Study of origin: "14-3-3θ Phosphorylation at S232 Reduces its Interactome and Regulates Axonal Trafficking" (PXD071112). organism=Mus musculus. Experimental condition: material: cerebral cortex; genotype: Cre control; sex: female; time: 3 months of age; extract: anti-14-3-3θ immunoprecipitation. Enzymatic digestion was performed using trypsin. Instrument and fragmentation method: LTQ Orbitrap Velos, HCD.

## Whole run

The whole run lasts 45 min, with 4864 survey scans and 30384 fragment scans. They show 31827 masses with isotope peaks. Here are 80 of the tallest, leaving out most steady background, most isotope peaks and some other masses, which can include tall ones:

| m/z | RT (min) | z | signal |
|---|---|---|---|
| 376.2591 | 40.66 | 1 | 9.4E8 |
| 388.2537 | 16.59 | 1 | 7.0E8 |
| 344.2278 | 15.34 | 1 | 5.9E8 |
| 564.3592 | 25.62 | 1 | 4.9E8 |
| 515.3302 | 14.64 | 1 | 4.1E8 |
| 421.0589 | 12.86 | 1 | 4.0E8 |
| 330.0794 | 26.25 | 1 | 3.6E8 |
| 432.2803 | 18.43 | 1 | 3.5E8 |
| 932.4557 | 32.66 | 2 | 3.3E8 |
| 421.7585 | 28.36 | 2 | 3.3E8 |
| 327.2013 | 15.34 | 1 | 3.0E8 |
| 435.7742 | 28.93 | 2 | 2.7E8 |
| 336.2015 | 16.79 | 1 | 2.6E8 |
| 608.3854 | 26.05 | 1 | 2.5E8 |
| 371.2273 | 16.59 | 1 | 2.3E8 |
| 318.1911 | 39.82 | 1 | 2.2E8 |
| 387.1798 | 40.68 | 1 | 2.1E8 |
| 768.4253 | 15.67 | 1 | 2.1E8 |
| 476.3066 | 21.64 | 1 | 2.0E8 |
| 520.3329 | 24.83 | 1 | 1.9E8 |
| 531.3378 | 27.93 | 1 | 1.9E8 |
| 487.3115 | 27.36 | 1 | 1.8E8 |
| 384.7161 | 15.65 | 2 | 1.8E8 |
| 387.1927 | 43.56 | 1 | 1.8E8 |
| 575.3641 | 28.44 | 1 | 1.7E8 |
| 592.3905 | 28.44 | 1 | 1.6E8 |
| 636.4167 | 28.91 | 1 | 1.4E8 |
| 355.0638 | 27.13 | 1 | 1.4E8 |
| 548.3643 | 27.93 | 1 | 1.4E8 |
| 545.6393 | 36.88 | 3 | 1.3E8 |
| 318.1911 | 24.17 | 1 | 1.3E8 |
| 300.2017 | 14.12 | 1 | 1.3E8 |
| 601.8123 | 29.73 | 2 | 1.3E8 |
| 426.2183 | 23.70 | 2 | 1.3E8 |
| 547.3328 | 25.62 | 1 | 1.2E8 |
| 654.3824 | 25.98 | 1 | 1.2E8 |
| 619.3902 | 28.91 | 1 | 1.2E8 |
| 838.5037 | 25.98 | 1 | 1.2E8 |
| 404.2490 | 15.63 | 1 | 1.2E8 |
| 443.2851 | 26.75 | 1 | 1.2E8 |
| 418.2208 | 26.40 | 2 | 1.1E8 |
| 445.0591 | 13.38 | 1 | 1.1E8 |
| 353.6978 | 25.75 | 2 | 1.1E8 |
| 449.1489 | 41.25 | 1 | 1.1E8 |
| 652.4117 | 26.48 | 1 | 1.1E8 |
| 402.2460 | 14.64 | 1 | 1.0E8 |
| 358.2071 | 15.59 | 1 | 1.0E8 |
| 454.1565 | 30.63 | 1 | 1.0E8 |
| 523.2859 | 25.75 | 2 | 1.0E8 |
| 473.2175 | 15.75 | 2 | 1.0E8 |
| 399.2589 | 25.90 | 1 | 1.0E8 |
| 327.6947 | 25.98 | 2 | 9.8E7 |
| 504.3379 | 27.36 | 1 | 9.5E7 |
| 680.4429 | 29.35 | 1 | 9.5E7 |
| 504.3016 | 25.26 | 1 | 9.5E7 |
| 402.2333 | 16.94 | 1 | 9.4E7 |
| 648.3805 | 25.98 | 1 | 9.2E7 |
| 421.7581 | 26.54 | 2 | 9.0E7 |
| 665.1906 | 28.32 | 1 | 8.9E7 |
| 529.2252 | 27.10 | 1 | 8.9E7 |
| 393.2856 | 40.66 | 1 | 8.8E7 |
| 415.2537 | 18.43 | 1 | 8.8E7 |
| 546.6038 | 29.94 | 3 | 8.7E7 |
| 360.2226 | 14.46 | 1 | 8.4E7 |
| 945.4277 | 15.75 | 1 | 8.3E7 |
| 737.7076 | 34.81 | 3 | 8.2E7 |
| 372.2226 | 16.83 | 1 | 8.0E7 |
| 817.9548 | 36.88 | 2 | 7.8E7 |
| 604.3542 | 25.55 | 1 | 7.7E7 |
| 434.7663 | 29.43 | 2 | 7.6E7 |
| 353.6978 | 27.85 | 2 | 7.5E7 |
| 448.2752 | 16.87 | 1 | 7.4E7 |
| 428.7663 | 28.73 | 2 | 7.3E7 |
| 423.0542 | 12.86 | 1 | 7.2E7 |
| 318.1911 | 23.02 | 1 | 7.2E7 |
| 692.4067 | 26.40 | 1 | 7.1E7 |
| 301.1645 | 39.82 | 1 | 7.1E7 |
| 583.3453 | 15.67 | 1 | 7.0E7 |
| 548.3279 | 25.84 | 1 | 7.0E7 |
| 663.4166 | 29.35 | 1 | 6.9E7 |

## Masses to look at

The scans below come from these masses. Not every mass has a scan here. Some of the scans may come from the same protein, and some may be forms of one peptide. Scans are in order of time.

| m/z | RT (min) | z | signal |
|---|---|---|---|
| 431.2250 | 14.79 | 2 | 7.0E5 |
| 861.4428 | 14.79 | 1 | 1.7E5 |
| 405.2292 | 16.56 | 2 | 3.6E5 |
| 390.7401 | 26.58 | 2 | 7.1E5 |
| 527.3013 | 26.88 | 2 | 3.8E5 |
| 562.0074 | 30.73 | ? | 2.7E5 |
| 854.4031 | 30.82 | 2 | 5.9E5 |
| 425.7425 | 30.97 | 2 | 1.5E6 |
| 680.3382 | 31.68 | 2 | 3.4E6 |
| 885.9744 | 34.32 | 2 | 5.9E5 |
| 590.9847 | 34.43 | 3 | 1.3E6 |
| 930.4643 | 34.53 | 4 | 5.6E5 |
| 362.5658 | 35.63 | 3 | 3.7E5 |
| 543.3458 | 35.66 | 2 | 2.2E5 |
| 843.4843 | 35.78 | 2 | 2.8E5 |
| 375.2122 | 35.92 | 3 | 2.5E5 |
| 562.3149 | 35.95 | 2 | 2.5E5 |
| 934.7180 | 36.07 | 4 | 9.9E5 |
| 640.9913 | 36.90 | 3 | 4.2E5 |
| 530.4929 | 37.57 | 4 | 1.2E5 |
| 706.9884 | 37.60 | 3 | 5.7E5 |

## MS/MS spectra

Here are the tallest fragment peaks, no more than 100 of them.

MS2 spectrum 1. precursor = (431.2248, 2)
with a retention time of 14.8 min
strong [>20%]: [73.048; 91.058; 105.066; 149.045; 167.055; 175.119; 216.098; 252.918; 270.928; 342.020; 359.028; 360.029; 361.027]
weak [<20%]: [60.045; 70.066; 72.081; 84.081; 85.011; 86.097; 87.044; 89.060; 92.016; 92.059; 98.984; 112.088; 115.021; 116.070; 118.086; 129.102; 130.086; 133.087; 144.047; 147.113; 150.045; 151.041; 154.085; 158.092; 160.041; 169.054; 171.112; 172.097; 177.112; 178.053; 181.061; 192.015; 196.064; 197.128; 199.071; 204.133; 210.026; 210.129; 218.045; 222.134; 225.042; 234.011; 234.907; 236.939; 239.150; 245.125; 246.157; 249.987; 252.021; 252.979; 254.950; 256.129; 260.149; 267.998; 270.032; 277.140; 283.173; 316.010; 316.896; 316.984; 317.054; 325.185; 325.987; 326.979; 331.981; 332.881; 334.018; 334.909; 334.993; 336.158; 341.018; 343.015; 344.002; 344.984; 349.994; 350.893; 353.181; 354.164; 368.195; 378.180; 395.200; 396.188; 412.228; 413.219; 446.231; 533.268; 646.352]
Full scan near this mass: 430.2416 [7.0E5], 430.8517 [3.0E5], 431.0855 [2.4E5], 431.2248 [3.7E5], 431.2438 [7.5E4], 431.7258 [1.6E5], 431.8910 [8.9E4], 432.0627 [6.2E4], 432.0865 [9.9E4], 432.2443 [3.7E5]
Proposed sequence: SQISAEAR (confidence 0.90)
Source protein: Girdin (Ccdc88a, Q5SNZ0)
Annotation:
| m/z | ion |
|---|---|
| 175.119 | y(1) |
| 216.098 | b(2) |
| 86.097 | imm(L/I) |
| 533.268 | y(5) |
| 158.092 | y(1)-NH3 |
| 246.157 | y(2) |
| 60.045 | a(1) |
| 112.088 | imm(R-NH3) |
| 646.352 | y(6) |
| 199.071 | b(2)-NH3 |
| 446.231 | y(4) |

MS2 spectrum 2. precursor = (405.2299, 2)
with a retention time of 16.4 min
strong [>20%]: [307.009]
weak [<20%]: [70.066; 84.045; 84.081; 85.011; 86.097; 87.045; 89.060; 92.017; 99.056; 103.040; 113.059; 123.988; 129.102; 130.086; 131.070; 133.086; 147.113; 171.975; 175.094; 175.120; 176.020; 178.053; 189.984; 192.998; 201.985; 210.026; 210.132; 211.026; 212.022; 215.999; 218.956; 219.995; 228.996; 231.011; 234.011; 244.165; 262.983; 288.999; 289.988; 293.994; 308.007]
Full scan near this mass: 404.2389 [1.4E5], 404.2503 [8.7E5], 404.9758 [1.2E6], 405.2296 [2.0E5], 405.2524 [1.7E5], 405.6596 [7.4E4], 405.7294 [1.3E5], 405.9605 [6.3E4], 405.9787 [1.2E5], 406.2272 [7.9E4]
Proposed sequence: no peptide assigned

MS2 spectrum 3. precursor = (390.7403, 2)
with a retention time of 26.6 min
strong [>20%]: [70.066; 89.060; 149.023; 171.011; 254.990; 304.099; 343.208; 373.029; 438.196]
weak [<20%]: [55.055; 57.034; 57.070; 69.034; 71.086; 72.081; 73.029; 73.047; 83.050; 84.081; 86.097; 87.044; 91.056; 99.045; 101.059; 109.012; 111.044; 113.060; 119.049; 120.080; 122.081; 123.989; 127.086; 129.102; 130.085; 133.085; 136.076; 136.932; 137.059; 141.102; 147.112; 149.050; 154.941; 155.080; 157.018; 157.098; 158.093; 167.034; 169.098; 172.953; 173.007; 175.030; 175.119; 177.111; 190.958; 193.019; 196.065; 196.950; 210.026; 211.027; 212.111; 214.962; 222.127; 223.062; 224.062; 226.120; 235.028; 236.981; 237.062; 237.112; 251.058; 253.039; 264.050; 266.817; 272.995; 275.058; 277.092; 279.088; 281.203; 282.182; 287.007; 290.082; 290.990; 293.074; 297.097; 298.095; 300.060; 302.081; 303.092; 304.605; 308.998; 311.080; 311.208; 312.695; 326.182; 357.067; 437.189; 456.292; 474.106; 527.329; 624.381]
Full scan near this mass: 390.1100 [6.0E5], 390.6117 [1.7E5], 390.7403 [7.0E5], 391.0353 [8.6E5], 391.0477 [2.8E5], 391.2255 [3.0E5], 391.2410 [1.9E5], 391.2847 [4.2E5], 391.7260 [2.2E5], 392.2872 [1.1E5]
Proposed sequence: VGPALPAR (confidence 0.90)
Source protein: Potassium/sodium hyperpolarization-activated cyclic nucleotide-gated channel 2 (Hcn2, O88703)
Annotation:
| m/z | ion |
|---|---|
| 70.066 | imm(P) |
| 343.208 | y(3) |
| 72.081 | imm(V) |
| 175.119 | y(1) |
| 527.329 | y(5) |
| 456.292 | y(4) |
| 86.097 | imm(L/I) |
| 129.102 | a(2) |
| 312.695 | y(6)++ |
| 326.182 | y(3)-NH3 |
| 158.093 | y(1)-NH3 |
| 624.381 | y(6) |
| 157.098 | b(2) |

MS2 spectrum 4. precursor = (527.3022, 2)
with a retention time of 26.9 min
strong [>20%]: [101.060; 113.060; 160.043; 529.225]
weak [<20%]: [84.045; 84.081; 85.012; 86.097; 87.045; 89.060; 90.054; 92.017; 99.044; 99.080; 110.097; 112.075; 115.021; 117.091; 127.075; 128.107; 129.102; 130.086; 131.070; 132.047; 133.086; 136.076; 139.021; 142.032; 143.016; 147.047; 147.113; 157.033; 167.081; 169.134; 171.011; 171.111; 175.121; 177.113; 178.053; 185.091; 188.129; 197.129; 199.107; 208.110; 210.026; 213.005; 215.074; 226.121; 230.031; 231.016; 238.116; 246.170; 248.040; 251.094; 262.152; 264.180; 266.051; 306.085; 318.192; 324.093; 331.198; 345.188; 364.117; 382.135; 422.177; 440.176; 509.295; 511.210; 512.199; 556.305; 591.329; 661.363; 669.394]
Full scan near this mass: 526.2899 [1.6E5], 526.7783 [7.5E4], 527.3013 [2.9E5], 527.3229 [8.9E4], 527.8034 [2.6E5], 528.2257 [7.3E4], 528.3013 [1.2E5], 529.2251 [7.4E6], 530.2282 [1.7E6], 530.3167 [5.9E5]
Proposed sequence: TPSVLPQPSK (confidence 0.90)
Source protein: Bridge-like lipid transfer protein family member 3B (Bltp3b, A2RSJ4)
Annotation:
| m/z | ion |
|---|---|
| 130.086 | y(1)-NH3 |
| 331.198 | y(3) |
| 86.097 | imm(L/I) |
| 556.305 | y(5) |
| 129.102 | y(1)-H2O |
| 171.111 | a(2) |
| 199.107 | b(2) |
| 147.113 | y(1) |
| 84.081 | imm(K-NH3) |
| 669.394 | y(6) |
| 84.045 | imm(Q-NH3) |

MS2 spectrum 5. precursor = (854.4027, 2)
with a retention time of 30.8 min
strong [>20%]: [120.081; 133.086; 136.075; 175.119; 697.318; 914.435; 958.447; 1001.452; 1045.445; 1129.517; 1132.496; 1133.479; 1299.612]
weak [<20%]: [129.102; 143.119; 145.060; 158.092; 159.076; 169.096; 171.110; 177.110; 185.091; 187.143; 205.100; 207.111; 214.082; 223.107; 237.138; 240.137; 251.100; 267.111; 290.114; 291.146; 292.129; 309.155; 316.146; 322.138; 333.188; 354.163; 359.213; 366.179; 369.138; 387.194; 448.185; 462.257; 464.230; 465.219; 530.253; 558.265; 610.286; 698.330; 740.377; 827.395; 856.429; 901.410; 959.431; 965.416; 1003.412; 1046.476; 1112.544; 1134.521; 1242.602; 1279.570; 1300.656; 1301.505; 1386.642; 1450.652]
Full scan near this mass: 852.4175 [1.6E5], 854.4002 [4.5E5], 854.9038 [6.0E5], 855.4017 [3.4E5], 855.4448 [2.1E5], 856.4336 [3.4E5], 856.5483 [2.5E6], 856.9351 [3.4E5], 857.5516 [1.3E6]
Proposed sequence: SAYSGLQSSSYLMSAR (confidence 0.99)
Source protein: Neurofilament light polypeptide (Nefl, P08551)
Annotation:
| m/z | ion |
|---|---|
| 136.075 | imm(Y) |
| 1001.452 | y(9) |
| 175.119 | y(1) |
| 1129.517 | y(10) |
| 914.435 | y(8) |
| 1299.612 | y(12) |
| 827.395 | y(7) |
| 464.230 | y(4) |
| 1386.642 | y(13) |
| 158.092 | y(1)-NH3 |
| 290.114 | int. MSA |
| 740.377 | y(6) |
| 159.076 | b(2) |
| 1242.602 | y(11) |
| 322.138 | b(3) |
| 448.185 | b(5)-H2O |
| 333.188 | y(3) |
Probable second peptide in the scan: GSLGGGFSSGGFSGGSFSR (2+, m/z 854.39): b(2) 145.060, y(6) 610.286, y(7) 697.318, y(9) 901.410, y(12) 1132.496, y(13) 1279.570

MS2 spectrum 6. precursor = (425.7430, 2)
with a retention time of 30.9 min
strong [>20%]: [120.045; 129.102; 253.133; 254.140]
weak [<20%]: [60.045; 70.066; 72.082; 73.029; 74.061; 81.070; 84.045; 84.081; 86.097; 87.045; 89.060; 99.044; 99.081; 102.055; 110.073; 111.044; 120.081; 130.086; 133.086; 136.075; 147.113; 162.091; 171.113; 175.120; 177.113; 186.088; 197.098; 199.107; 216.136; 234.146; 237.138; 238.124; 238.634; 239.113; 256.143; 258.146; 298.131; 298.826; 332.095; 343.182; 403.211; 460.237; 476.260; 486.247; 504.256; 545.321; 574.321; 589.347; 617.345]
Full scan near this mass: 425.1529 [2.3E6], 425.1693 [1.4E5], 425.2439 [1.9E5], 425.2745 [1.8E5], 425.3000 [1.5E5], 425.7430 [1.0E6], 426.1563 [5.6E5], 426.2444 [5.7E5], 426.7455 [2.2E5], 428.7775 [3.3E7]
Proposed sequence: (+42.01)-GRFTISK (confidence 0.65) / none of these (confidence 0.35)
Annotation:
| m/z | ion |
|---|---|
| 129.102 | y(1)-H2O |
| 84.081 | imm(K-NH3) |
| 86.097 | imm(L/I) |
| 130.086 | y(1)-NH3 |
| 147.113 | y(1) |
| 120.081 | imm(F) |
| 234.146 | y(2) |
| 504.256 | b(4) |
| 589.347 | a(5) |
| 216.136 | y(2)-H2O |
| 60.045 | imm(S) |
| 239.113 | b(2)-NH3 |
| 476.260 | a(4) |
| 256.143 | b(2) |
| 74.061 | imm(T) |
| 486.247 | b(4)-H2O |
| 403.211 | b(3) |
| 617.345 | b(5) |

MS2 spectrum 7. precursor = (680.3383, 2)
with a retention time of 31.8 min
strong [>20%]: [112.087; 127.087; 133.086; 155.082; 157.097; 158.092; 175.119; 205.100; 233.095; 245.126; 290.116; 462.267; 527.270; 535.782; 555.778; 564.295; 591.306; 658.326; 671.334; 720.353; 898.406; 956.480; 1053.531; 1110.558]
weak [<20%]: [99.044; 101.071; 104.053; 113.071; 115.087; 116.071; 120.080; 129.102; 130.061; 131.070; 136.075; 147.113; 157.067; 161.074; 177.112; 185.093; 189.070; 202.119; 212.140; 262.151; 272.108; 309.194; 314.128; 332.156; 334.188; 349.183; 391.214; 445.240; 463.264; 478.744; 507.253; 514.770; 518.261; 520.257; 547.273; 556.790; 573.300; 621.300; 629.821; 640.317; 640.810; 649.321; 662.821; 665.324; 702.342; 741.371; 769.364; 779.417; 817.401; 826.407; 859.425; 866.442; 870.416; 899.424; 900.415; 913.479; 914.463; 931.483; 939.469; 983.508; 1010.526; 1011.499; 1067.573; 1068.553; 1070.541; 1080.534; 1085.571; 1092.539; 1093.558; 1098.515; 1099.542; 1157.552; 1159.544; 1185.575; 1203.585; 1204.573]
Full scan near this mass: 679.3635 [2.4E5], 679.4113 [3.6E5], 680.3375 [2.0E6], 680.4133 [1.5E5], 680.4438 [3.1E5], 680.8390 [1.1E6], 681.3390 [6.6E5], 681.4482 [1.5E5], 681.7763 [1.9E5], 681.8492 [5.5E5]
Proposed sequence: (-17.03)-QLRC(+57.02)IDEISSR (confidence 0.99)
Source protein: Outer dense fiber protein 1 (Odf1, Q61999)
Annotation:
| m/z | ion |
|---|---|
| 175.119 | y(1) |
| 462.267 | y(4) |
| 158.092 | y(1)-NH3 |
| 898.406 | b(7) |
| 671.334 | precursor-H2O++ |
| 591.306 | y(5) |
| 112.087 | imm(R-NH3) |
| 245.126 | y(2)-NH3 |
| 870.416 | a(7) |
| 1011.499 | b(8) |
| 349.183 | y(3) |
| 262.151 | y(2) |
| 332.156 | y(3)-NH3 |
| 1098.515 | b(9) |
| 741.371 | a(6) |
| 101.071 | imm(Q) |
| 769.364 | b(6) |
| 573.300 | y(5)-H2O |
| 445.240 | y(4)-NH3 |

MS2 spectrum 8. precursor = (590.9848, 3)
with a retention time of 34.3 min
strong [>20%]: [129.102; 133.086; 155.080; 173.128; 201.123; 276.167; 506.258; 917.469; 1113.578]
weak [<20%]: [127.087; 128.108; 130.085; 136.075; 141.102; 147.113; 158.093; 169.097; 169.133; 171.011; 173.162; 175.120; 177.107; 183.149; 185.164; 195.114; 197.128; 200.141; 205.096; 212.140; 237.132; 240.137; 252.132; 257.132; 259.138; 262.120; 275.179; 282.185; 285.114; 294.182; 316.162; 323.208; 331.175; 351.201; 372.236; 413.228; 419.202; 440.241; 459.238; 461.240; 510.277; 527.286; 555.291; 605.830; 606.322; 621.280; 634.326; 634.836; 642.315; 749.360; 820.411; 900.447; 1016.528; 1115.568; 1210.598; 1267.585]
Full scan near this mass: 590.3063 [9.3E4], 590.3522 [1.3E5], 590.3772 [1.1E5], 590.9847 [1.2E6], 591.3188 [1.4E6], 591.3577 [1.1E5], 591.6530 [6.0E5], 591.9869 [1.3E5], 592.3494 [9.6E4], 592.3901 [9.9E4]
Proposed sequence: SLVGFGPPVPAKDTETR (confidence 0.99)
Source protein: SRC kinase signaling inhibitor 1 (Srcin1, Q9QWI6)
Annotation:
| m/z | ion |
|---|---|
| 173.128 | a(2) |
| 917.469 | y(8) |
| 201.123 | b(2) |
| 1113.578 | y(10) |
| 276.167 | y(2) |
| 506.258 | y(4) |
| 155.080 | int. GP |
| 175.120 | y(1) |
| 252.132 | int. GPP |
| 605.830 | y(11)++ |
| 127.087 | int. GP-CO |
| 459.238 | y(8)++ |
| 169.133 | int. PV-CO |
| 294.182 | int. PPV |
| 169.097 | int. PA |
| 1016.528 | y(9) |
| 197.128 | int. PV |
| 621.280 | y(5) |
| 141.102 | int. PA-CO |
| 820.411 | y(7) |
| 900.447 | y(8)-NH3 |
| 262.120 | int. GFG |
| 205.096 | int. GF |
| 158.093 | y(1)-NH3 |
| 282.185 | b(3)-H2O |
| 259.138 | y(2)-NH3 |
| 195.114 | int. PP |
| 634.326 | y(12)++ |
| 351.201 | int. GPPV |
| 200.141 | int. AK |

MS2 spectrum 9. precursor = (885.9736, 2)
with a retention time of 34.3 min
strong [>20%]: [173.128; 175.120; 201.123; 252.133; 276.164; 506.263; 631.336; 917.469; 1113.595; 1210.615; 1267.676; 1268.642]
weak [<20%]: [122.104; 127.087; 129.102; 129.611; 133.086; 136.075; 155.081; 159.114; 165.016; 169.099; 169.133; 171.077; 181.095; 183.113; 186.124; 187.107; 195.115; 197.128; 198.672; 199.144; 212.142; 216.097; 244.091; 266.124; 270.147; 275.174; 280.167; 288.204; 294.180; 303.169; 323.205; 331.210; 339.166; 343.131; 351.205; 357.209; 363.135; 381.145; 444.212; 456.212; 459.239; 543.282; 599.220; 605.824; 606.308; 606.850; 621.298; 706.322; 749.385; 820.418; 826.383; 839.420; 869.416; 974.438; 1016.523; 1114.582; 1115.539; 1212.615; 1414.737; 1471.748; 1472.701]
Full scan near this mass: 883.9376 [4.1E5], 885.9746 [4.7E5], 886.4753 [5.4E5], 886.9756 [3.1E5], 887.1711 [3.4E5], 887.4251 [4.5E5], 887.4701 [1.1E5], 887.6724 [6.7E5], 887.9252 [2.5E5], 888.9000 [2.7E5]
The same neutral mass as scan 8, in a different charge state and at about the same time. The peaks in common include scan 8's y(2), y(4), y(7), y(8), y(8)++, y(9), y(10) and y(11)++.
Proposed sequence: SLVGFGPPVPAKDTETR (confidence 0.99)
Source protein: SRC kinase signaling inhibitor 1 (Srcin1, Q9QWI6)
Annotation:
| m/z | ion |
|---|---|
| 917.469 | y(8) |
| 506.263 | y(4) |
| 173.128 | a(2) |
| 1113.595 | y(10) |
| 1267.676 | y(12) |
| 201.123 | b(2) |
| 276.164 | y(2) |
| 175.120 | y(1) |
| 252.133 | int. GPP |
| 605.824 | y(11)++ |
| 169.133 | int. PV-CO |
| 155.081 | int. GP |
| 294.180 | int. PPV |
| 197.128 | int. PV |
| 127.087 | int. GP-CO |
| 459.239 | y(8)++ |
| 1471.748 | y(14) |
| 357.209 | b(4) |
| 749.385 | y(6) |
| 183.113 | b(2)-H2O |
| 169.099 | int. PA |
| 1414.737 | y(13) |
| 1016.523 | y(9) |
| 195.115 | int. PP |
| 543.282 | b(6)-H2O |
| 820.418 | y(7) |
| 351.205 | int. GPPV |

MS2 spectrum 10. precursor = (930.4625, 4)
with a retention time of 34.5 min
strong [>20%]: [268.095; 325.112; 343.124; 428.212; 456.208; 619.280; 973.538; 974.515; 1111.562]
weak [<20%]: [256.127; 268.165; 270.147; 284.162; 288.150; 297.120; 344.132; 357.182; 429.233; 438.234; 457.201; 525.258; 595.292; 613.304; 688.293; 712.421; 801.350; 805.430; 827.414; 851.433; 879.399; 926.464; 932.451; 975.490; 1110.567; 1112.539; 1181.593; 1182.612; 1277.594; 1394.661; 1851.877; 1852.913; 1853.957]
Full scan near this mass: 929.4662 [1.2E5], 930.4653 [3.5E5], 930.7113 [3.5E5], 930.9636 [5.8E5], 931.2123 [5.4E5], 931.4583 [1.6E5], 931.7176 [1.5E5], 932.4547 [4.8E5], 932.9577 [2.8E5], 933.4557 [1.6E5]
Proposed sequence: Q(-17.03)SSGLYSLSSVVSVTSSSQPVTC(+57.02)NVAHPATNTKVDK (confidence 0.25) / QSSGLYSLSSVVSVTSSSQ(-17.03)PVTC(+57.02)NVAHPATNTKVDK (confidence 0.10) / none of these (confidence 0.65)
Annotation, assuming the first:
| m/z | ion |
|---|---|
| 343.124 | b(4) |
| 456.208 | b(5) |
| 973.538 | y(9) |
| 428.212 | a(5) |
| 325.112 | b(4)-H2O |
| 619.280 | b(6) |
| 268.095 | b(3)-H2O |
| 688.293 | b(7)-H2O |
| 926.464 | y(17)++ |
| 1112.539 | y(21)-NH3++ |
| 805.430 | y(7) |

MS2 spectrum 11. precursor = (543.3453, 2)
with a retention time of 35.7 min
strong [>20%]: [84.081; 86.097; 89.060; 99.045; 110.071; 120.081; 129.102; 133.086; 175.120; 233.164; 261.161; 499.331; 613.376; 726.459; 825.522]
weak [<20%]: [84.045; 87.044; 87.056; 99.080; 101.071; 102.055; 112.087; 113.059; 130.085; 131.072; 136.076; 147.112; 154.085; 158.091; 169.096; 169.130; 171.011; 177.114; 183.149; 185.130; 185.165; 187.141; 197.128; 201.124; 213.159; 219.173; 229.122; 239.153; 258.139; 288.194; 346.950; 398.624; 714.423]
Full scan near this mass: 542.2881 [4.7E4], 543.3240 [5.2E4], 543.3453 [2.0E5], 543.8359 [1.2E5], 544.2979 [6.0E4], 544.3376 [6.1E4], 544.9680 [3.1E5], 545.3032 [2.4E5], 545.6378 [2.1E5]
Proposed sequence: FLVLNPVKR (confidence 0.99)
Source protein: MAP/microtubule affinity-regulating kinase 3 (Mark3, Q03141)
Annotation:
| m/z | ion |
|---|---|
| 86.097 | imm(L/I) |
| 120.081 | imm(F) |
| 233.164 | a(2) |
| 261.161 | b(2) |
| 84.081 | imm(K-NH3) |
| 175.120 | y(1) |
| 726.459 | y(6) |
| 499.331 | y(4) |
| 613.376 | y(5) |
| 825.522 | y(7) |
| 185.165 | int. LV-CO |
| 197.128 | int. PV |
| 158.091 | y(1)-NH3 |
| 213.159 | int. LV |
| 87.056 | imm(N) |
| 112.087 | imm(R-NH3) |

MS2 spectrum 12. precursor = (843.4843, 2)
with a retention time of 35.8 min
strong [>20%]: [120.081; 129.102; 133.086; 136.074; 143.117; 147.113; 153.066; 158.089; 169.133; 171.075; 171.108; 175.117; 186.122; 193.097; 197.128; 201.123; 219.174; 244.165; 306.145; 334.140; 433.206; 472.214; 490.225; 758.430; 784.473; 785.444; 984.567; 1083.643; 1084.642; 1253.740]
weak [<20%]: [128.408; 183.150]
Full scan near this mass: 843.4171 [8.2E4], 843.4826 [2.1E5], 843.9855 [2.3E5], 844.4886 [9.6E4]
Proposed sequence: (+42.01)-AGYVGLVTVPVATLAGR (confidence 0.85) / none of these (confidence 0.15)
Source protein: Ras/Rap GTPase-activating protein SynGAP (Syngap1, F6SEU4)
Annotation:
| m/z | ion |
|---|---|
| 784.473 | y(8) |
| 490.225 | b(5) |
| 136.074 | imm(Y) |
| 171.075 | b(2) |
| 334.140 | b(3) |
| 984.567 | y(10) |
| 175.117 | y(1) |
| 1084.642 | y(11) M+1 |
| 1083.643 | y(11) |
| 1253.740 | y(13) |
| 169.133 | int. VP-CO |
| 201.123 | int. VT |
| 197.128 | int. VP |
| 472.214 | b(5)-H2O |
| 153.066 | b(2)-H2O |
| 306.145 | a(3) |
| 158.089 | y(1)-NH3 |
| 433.206 | b(4) |

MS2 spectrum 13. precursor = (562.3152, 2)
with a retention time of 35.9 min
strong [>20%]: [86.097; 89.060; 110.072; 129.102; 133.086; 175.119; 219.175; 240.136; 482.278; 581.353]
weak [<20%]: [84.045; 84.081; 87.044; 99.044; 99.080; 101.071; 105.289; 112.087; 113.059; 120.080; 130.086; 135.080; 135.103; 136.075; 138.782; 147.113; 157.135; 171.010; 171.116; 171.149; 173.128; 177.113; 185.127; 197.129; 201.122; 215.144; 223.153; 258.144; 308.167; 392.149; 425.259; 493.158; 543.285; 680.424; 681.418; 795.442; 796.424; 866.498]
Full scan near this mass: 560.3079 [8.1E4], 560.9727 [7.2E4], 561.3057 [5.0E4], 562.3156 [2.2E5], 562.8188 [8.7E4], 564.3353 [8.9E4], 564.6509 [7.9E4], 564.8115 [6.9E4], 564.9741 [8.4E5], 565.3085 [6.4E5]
Proposed sequence: GSLADVVGHLR (confidence 0.99)
Source protein: Regulating synaptic membrane exocytosis 1 (Rims1, F6VBV0)
Annotation:
| m/z | ion |
|---|---|
| 86.097 | imm(L/I) |
| 110.072 | imm(H) |
| 175.119 | y(1) |
| 482.278 | y(4) |
| 240.136 | b(3)-H2O |
| 581.353 | y(5) |
| 795.442 | y(7) |
| 680.424 | y(6) |
| 173.128 | int. SL-CO |
| 866.498 | y(8) |
| 258.144 | b(3) |
| 201.122 | int. SL |
| 185.127 | int. LA |
| 157.135 | int. LA-CO |
| 425.259 | y(3) |
| 112.087 | imm(R-NH3) |
| 543.285 | b(6) |

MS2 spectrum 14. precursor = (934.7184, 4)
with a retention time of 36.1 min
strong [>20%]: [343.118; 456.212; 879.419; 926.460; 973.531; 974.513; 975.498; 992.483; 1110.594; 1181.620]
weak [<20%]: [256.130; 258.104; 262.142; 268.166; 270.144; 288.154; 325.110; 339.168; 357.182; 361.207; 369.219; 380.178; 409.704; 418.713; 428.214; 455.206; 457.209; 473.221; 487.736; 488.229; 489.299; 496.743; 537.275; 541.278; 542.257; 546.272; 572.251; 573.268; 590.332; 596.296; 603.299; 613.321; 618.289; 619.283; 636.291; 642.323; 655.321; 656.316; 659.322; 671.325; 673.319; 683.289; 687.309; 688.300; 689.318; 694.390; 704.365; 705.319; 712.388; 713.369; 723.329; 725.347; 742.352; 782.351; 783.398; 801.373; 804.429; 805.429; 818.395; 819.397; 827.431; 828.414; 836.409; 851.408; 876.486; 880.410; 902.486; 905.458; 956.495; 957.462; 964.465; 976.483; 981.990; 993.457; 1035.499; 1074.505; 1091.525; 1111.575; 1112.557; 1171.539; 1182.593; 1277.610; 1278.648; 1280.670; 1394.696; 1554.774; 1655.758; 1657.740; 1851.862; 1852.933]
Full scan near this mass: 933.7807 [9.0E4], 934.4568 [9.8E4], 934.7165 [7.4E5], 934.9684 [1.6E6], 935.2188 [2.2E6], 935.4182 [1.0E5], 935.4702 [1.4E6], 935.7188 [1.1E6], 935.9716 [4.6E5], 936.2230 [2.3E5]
Proposed sequence: QSSGLYSLSSVVSVTSSSQPVTC(+57.02)NVAHPATNTKVDK (confidence 0.90)
Annotation:
| m/z | ion |
|---|---|
| 973.531 | y(9) |
| 926.460 | y(17)++ |
| 456.212 | b(5)-NH3 |
| 1181.620 | y(11) |
| 1110.594 | y(10) |
| 992.483 | b(10)-H2O |
| 343.118 | b(4)-NH3 |
| 270.144 | int. PAT |
| 619.283 | b(6)-NH3 |
| 705.319 | b(7)-H2O |
| 1091.525 | b(11)-H2O |
| 805.429 | y(7) |
| 361.207 | y(3) |
| 993.457 | b(10)-NH3 |
| 828.414 | y(15)++ |
| 1277.610 | b(13)-H2O |
| 723.329 | b(7) |
| 956.495 | y(9)-NH3 |
| 288.154 | int. SLS |
| 836.409 | b(8) |
| 636.291 | b(6) |
| 489.299 | y(4) |
| 618.289 | b(6)-H2O |
| 262.142 | y(2) |
| 1280.670 | y(12) |
| 819.397 | b(8)-NH3 |
| 1112.557 | y(21)-NH3++ |
| 876.486 | y(8) |
| 1554.774 | y(14) |
| 981.990 | y(18)-NH3++ |
| 572.251 | int. PVTC(+57.02)N |
| 1394.696 | b(14) |
| 818.395 | b(8)-H2O |

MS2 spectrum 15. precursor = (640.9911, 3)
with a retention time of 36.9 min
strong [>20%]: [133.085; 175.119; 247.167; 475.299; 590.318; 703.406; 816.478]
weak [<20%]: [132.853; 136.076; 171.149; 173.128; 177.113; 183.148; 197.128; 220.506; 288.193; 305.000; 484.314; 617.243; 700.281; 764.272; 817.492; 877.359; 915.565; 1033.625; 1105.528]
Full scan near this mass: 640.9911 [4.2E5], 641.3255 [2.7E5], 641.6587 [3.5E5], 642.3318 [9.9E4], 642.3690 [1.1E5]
Proposed sequence: DKEEDM(+15.99)LEVLLDATKR (confidence 0.99)
Source protein: Tenascin-R (Tnr, Q8BYI9)
Annotation:
| m/z | ion |
|---|---|
| 590.318 | y(5) |
| 175.119 | y(1) |
| 703.406 | y(6) |
| 475.299 | y(4) |
| 816.478 | y(7) |
| 915.565 | y(8) |
| 877.359 | b(7) |
| 764.272 | b(6) |
| 617.243 | b(5) |
| 700.281 | b(6)-CH4SO |

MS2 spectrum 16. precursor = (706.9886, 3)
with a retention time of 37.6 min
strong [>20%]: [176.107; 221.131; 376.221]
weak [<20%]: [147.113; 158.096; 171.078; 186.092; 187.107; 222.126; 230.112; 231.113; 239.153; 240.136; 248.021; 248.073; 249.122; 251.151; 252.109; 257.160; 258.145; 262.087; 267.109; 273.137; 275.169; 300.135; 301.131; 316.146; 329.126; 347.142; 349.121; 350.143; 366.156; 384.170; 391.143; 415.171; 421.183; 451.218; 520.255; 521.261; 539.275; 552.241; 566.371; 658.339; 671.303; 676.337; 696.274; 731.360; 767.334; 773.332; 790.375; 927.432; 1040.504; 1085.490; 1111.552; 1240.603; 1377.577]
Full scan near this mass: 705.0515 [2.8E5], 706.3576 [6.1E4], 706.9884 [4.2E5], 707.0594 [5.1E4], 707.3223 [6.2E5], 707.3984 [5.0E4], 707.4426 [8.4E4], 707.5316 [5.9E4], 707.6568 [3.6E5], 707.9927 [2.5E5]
Proposed sequence: FTC(+57.02)SVM(+15.99)HEALHNHYTQK (confidence 0.99)
Annotation:
| m/z | ion |
|---|---|
| 221.131 | a(2) |
| 376.221 | y(3) |
| 258.145 | y(2)-NH3 |
| 539.275 | y(4) |
| 147.113 | y(1) |
| 676.337 | y(5) |
| 927.432 | y(7) |
| 249.122 | b(2) |
| 790.375 | y(6) |
| 257.160 | y(2)-H2O |
| 1240.603 | y(10) |
| 1111.552 | y(9) |
| 391.143 | b(3)-H2O |
| 231.113 | b(2)-H2O |
| 1040.504 | y(8) |
| 415.171 | int. NHY |
| 275.169 | y(2) |
| 521.261 | y(4)-H2O |
| 658.339 | y(5)-H2O |
| 384.170 | int. VM(+15.99)H |

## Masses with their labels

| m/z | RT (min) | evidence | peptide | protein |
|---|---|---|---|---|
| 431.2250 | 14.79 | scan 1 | SQISAEAR | Ccdc88a |
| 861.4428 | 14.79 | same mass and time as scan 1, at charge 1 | SQISAEAR | Ccdc88a |
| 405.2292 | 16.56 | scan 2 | unknown | - |
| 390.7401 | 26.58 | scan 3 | VGPALPAR | Hcn2 |
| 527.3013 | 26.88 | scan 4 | TPSVLPQPSK | Bltp3b |
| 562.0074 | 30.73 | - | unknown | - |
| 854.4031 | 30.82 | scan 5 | SAYSGLQSSSYLMSAR | Nefl |
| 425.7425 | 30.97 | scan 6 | (+42.01)-GRFTISK (uncertain) | - |
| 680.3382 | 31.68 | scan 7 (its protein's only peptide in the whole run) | (-17.03)-QLRC(+57.02)IDEISSR | Odf1 (rests on one peptide) |
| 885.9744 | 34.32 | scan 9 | SLVGFGPPVPAKDTETR | Srcin1 |
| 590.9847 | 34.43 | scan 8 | SLVGFGPPVPAKDTETR | Srcin1 |
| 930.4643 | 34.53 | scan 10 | Q(-17.03)SSGLYSLSSVVSVTSSSQPVTC(+57.02)NVAHPATNTKVDK (only a guess) | - |
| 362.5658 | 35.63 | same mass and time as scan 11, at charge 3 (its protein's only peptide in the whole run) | FLVLNPVKR | Mark3 (rests on one peptide) |
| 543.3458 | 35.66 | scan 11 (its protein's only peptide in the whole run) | FLVLNPVKR | Mark3 (rests on one peptide) |
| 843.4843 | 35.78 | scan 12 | (+42.01)-AGYVGLVTVPVATLAGR | Syngap1 |
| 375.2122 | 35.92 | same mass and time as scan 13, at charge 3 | GSLADVVGHLR | Rims1 |
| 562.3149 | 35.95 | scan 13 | GSLADVVGHLR | Rims1 |
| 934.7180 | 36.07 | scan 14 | QSSGLYSLSSVVSVTSSSQPVTC(+57.02)NVAHPATNTKVDK | - |
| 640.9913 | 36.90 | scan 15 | DKEEDM(+15.99)LEVLLDATKR | Tnr |
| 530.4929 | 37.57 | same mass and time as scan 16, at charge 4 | FTC(+57.02)SVM(+15.99)HEALHNHYTQK | - |
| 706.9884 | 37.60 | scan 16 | FTC(+57.02)SVM(+15.99)HEALHNHYTQK | - |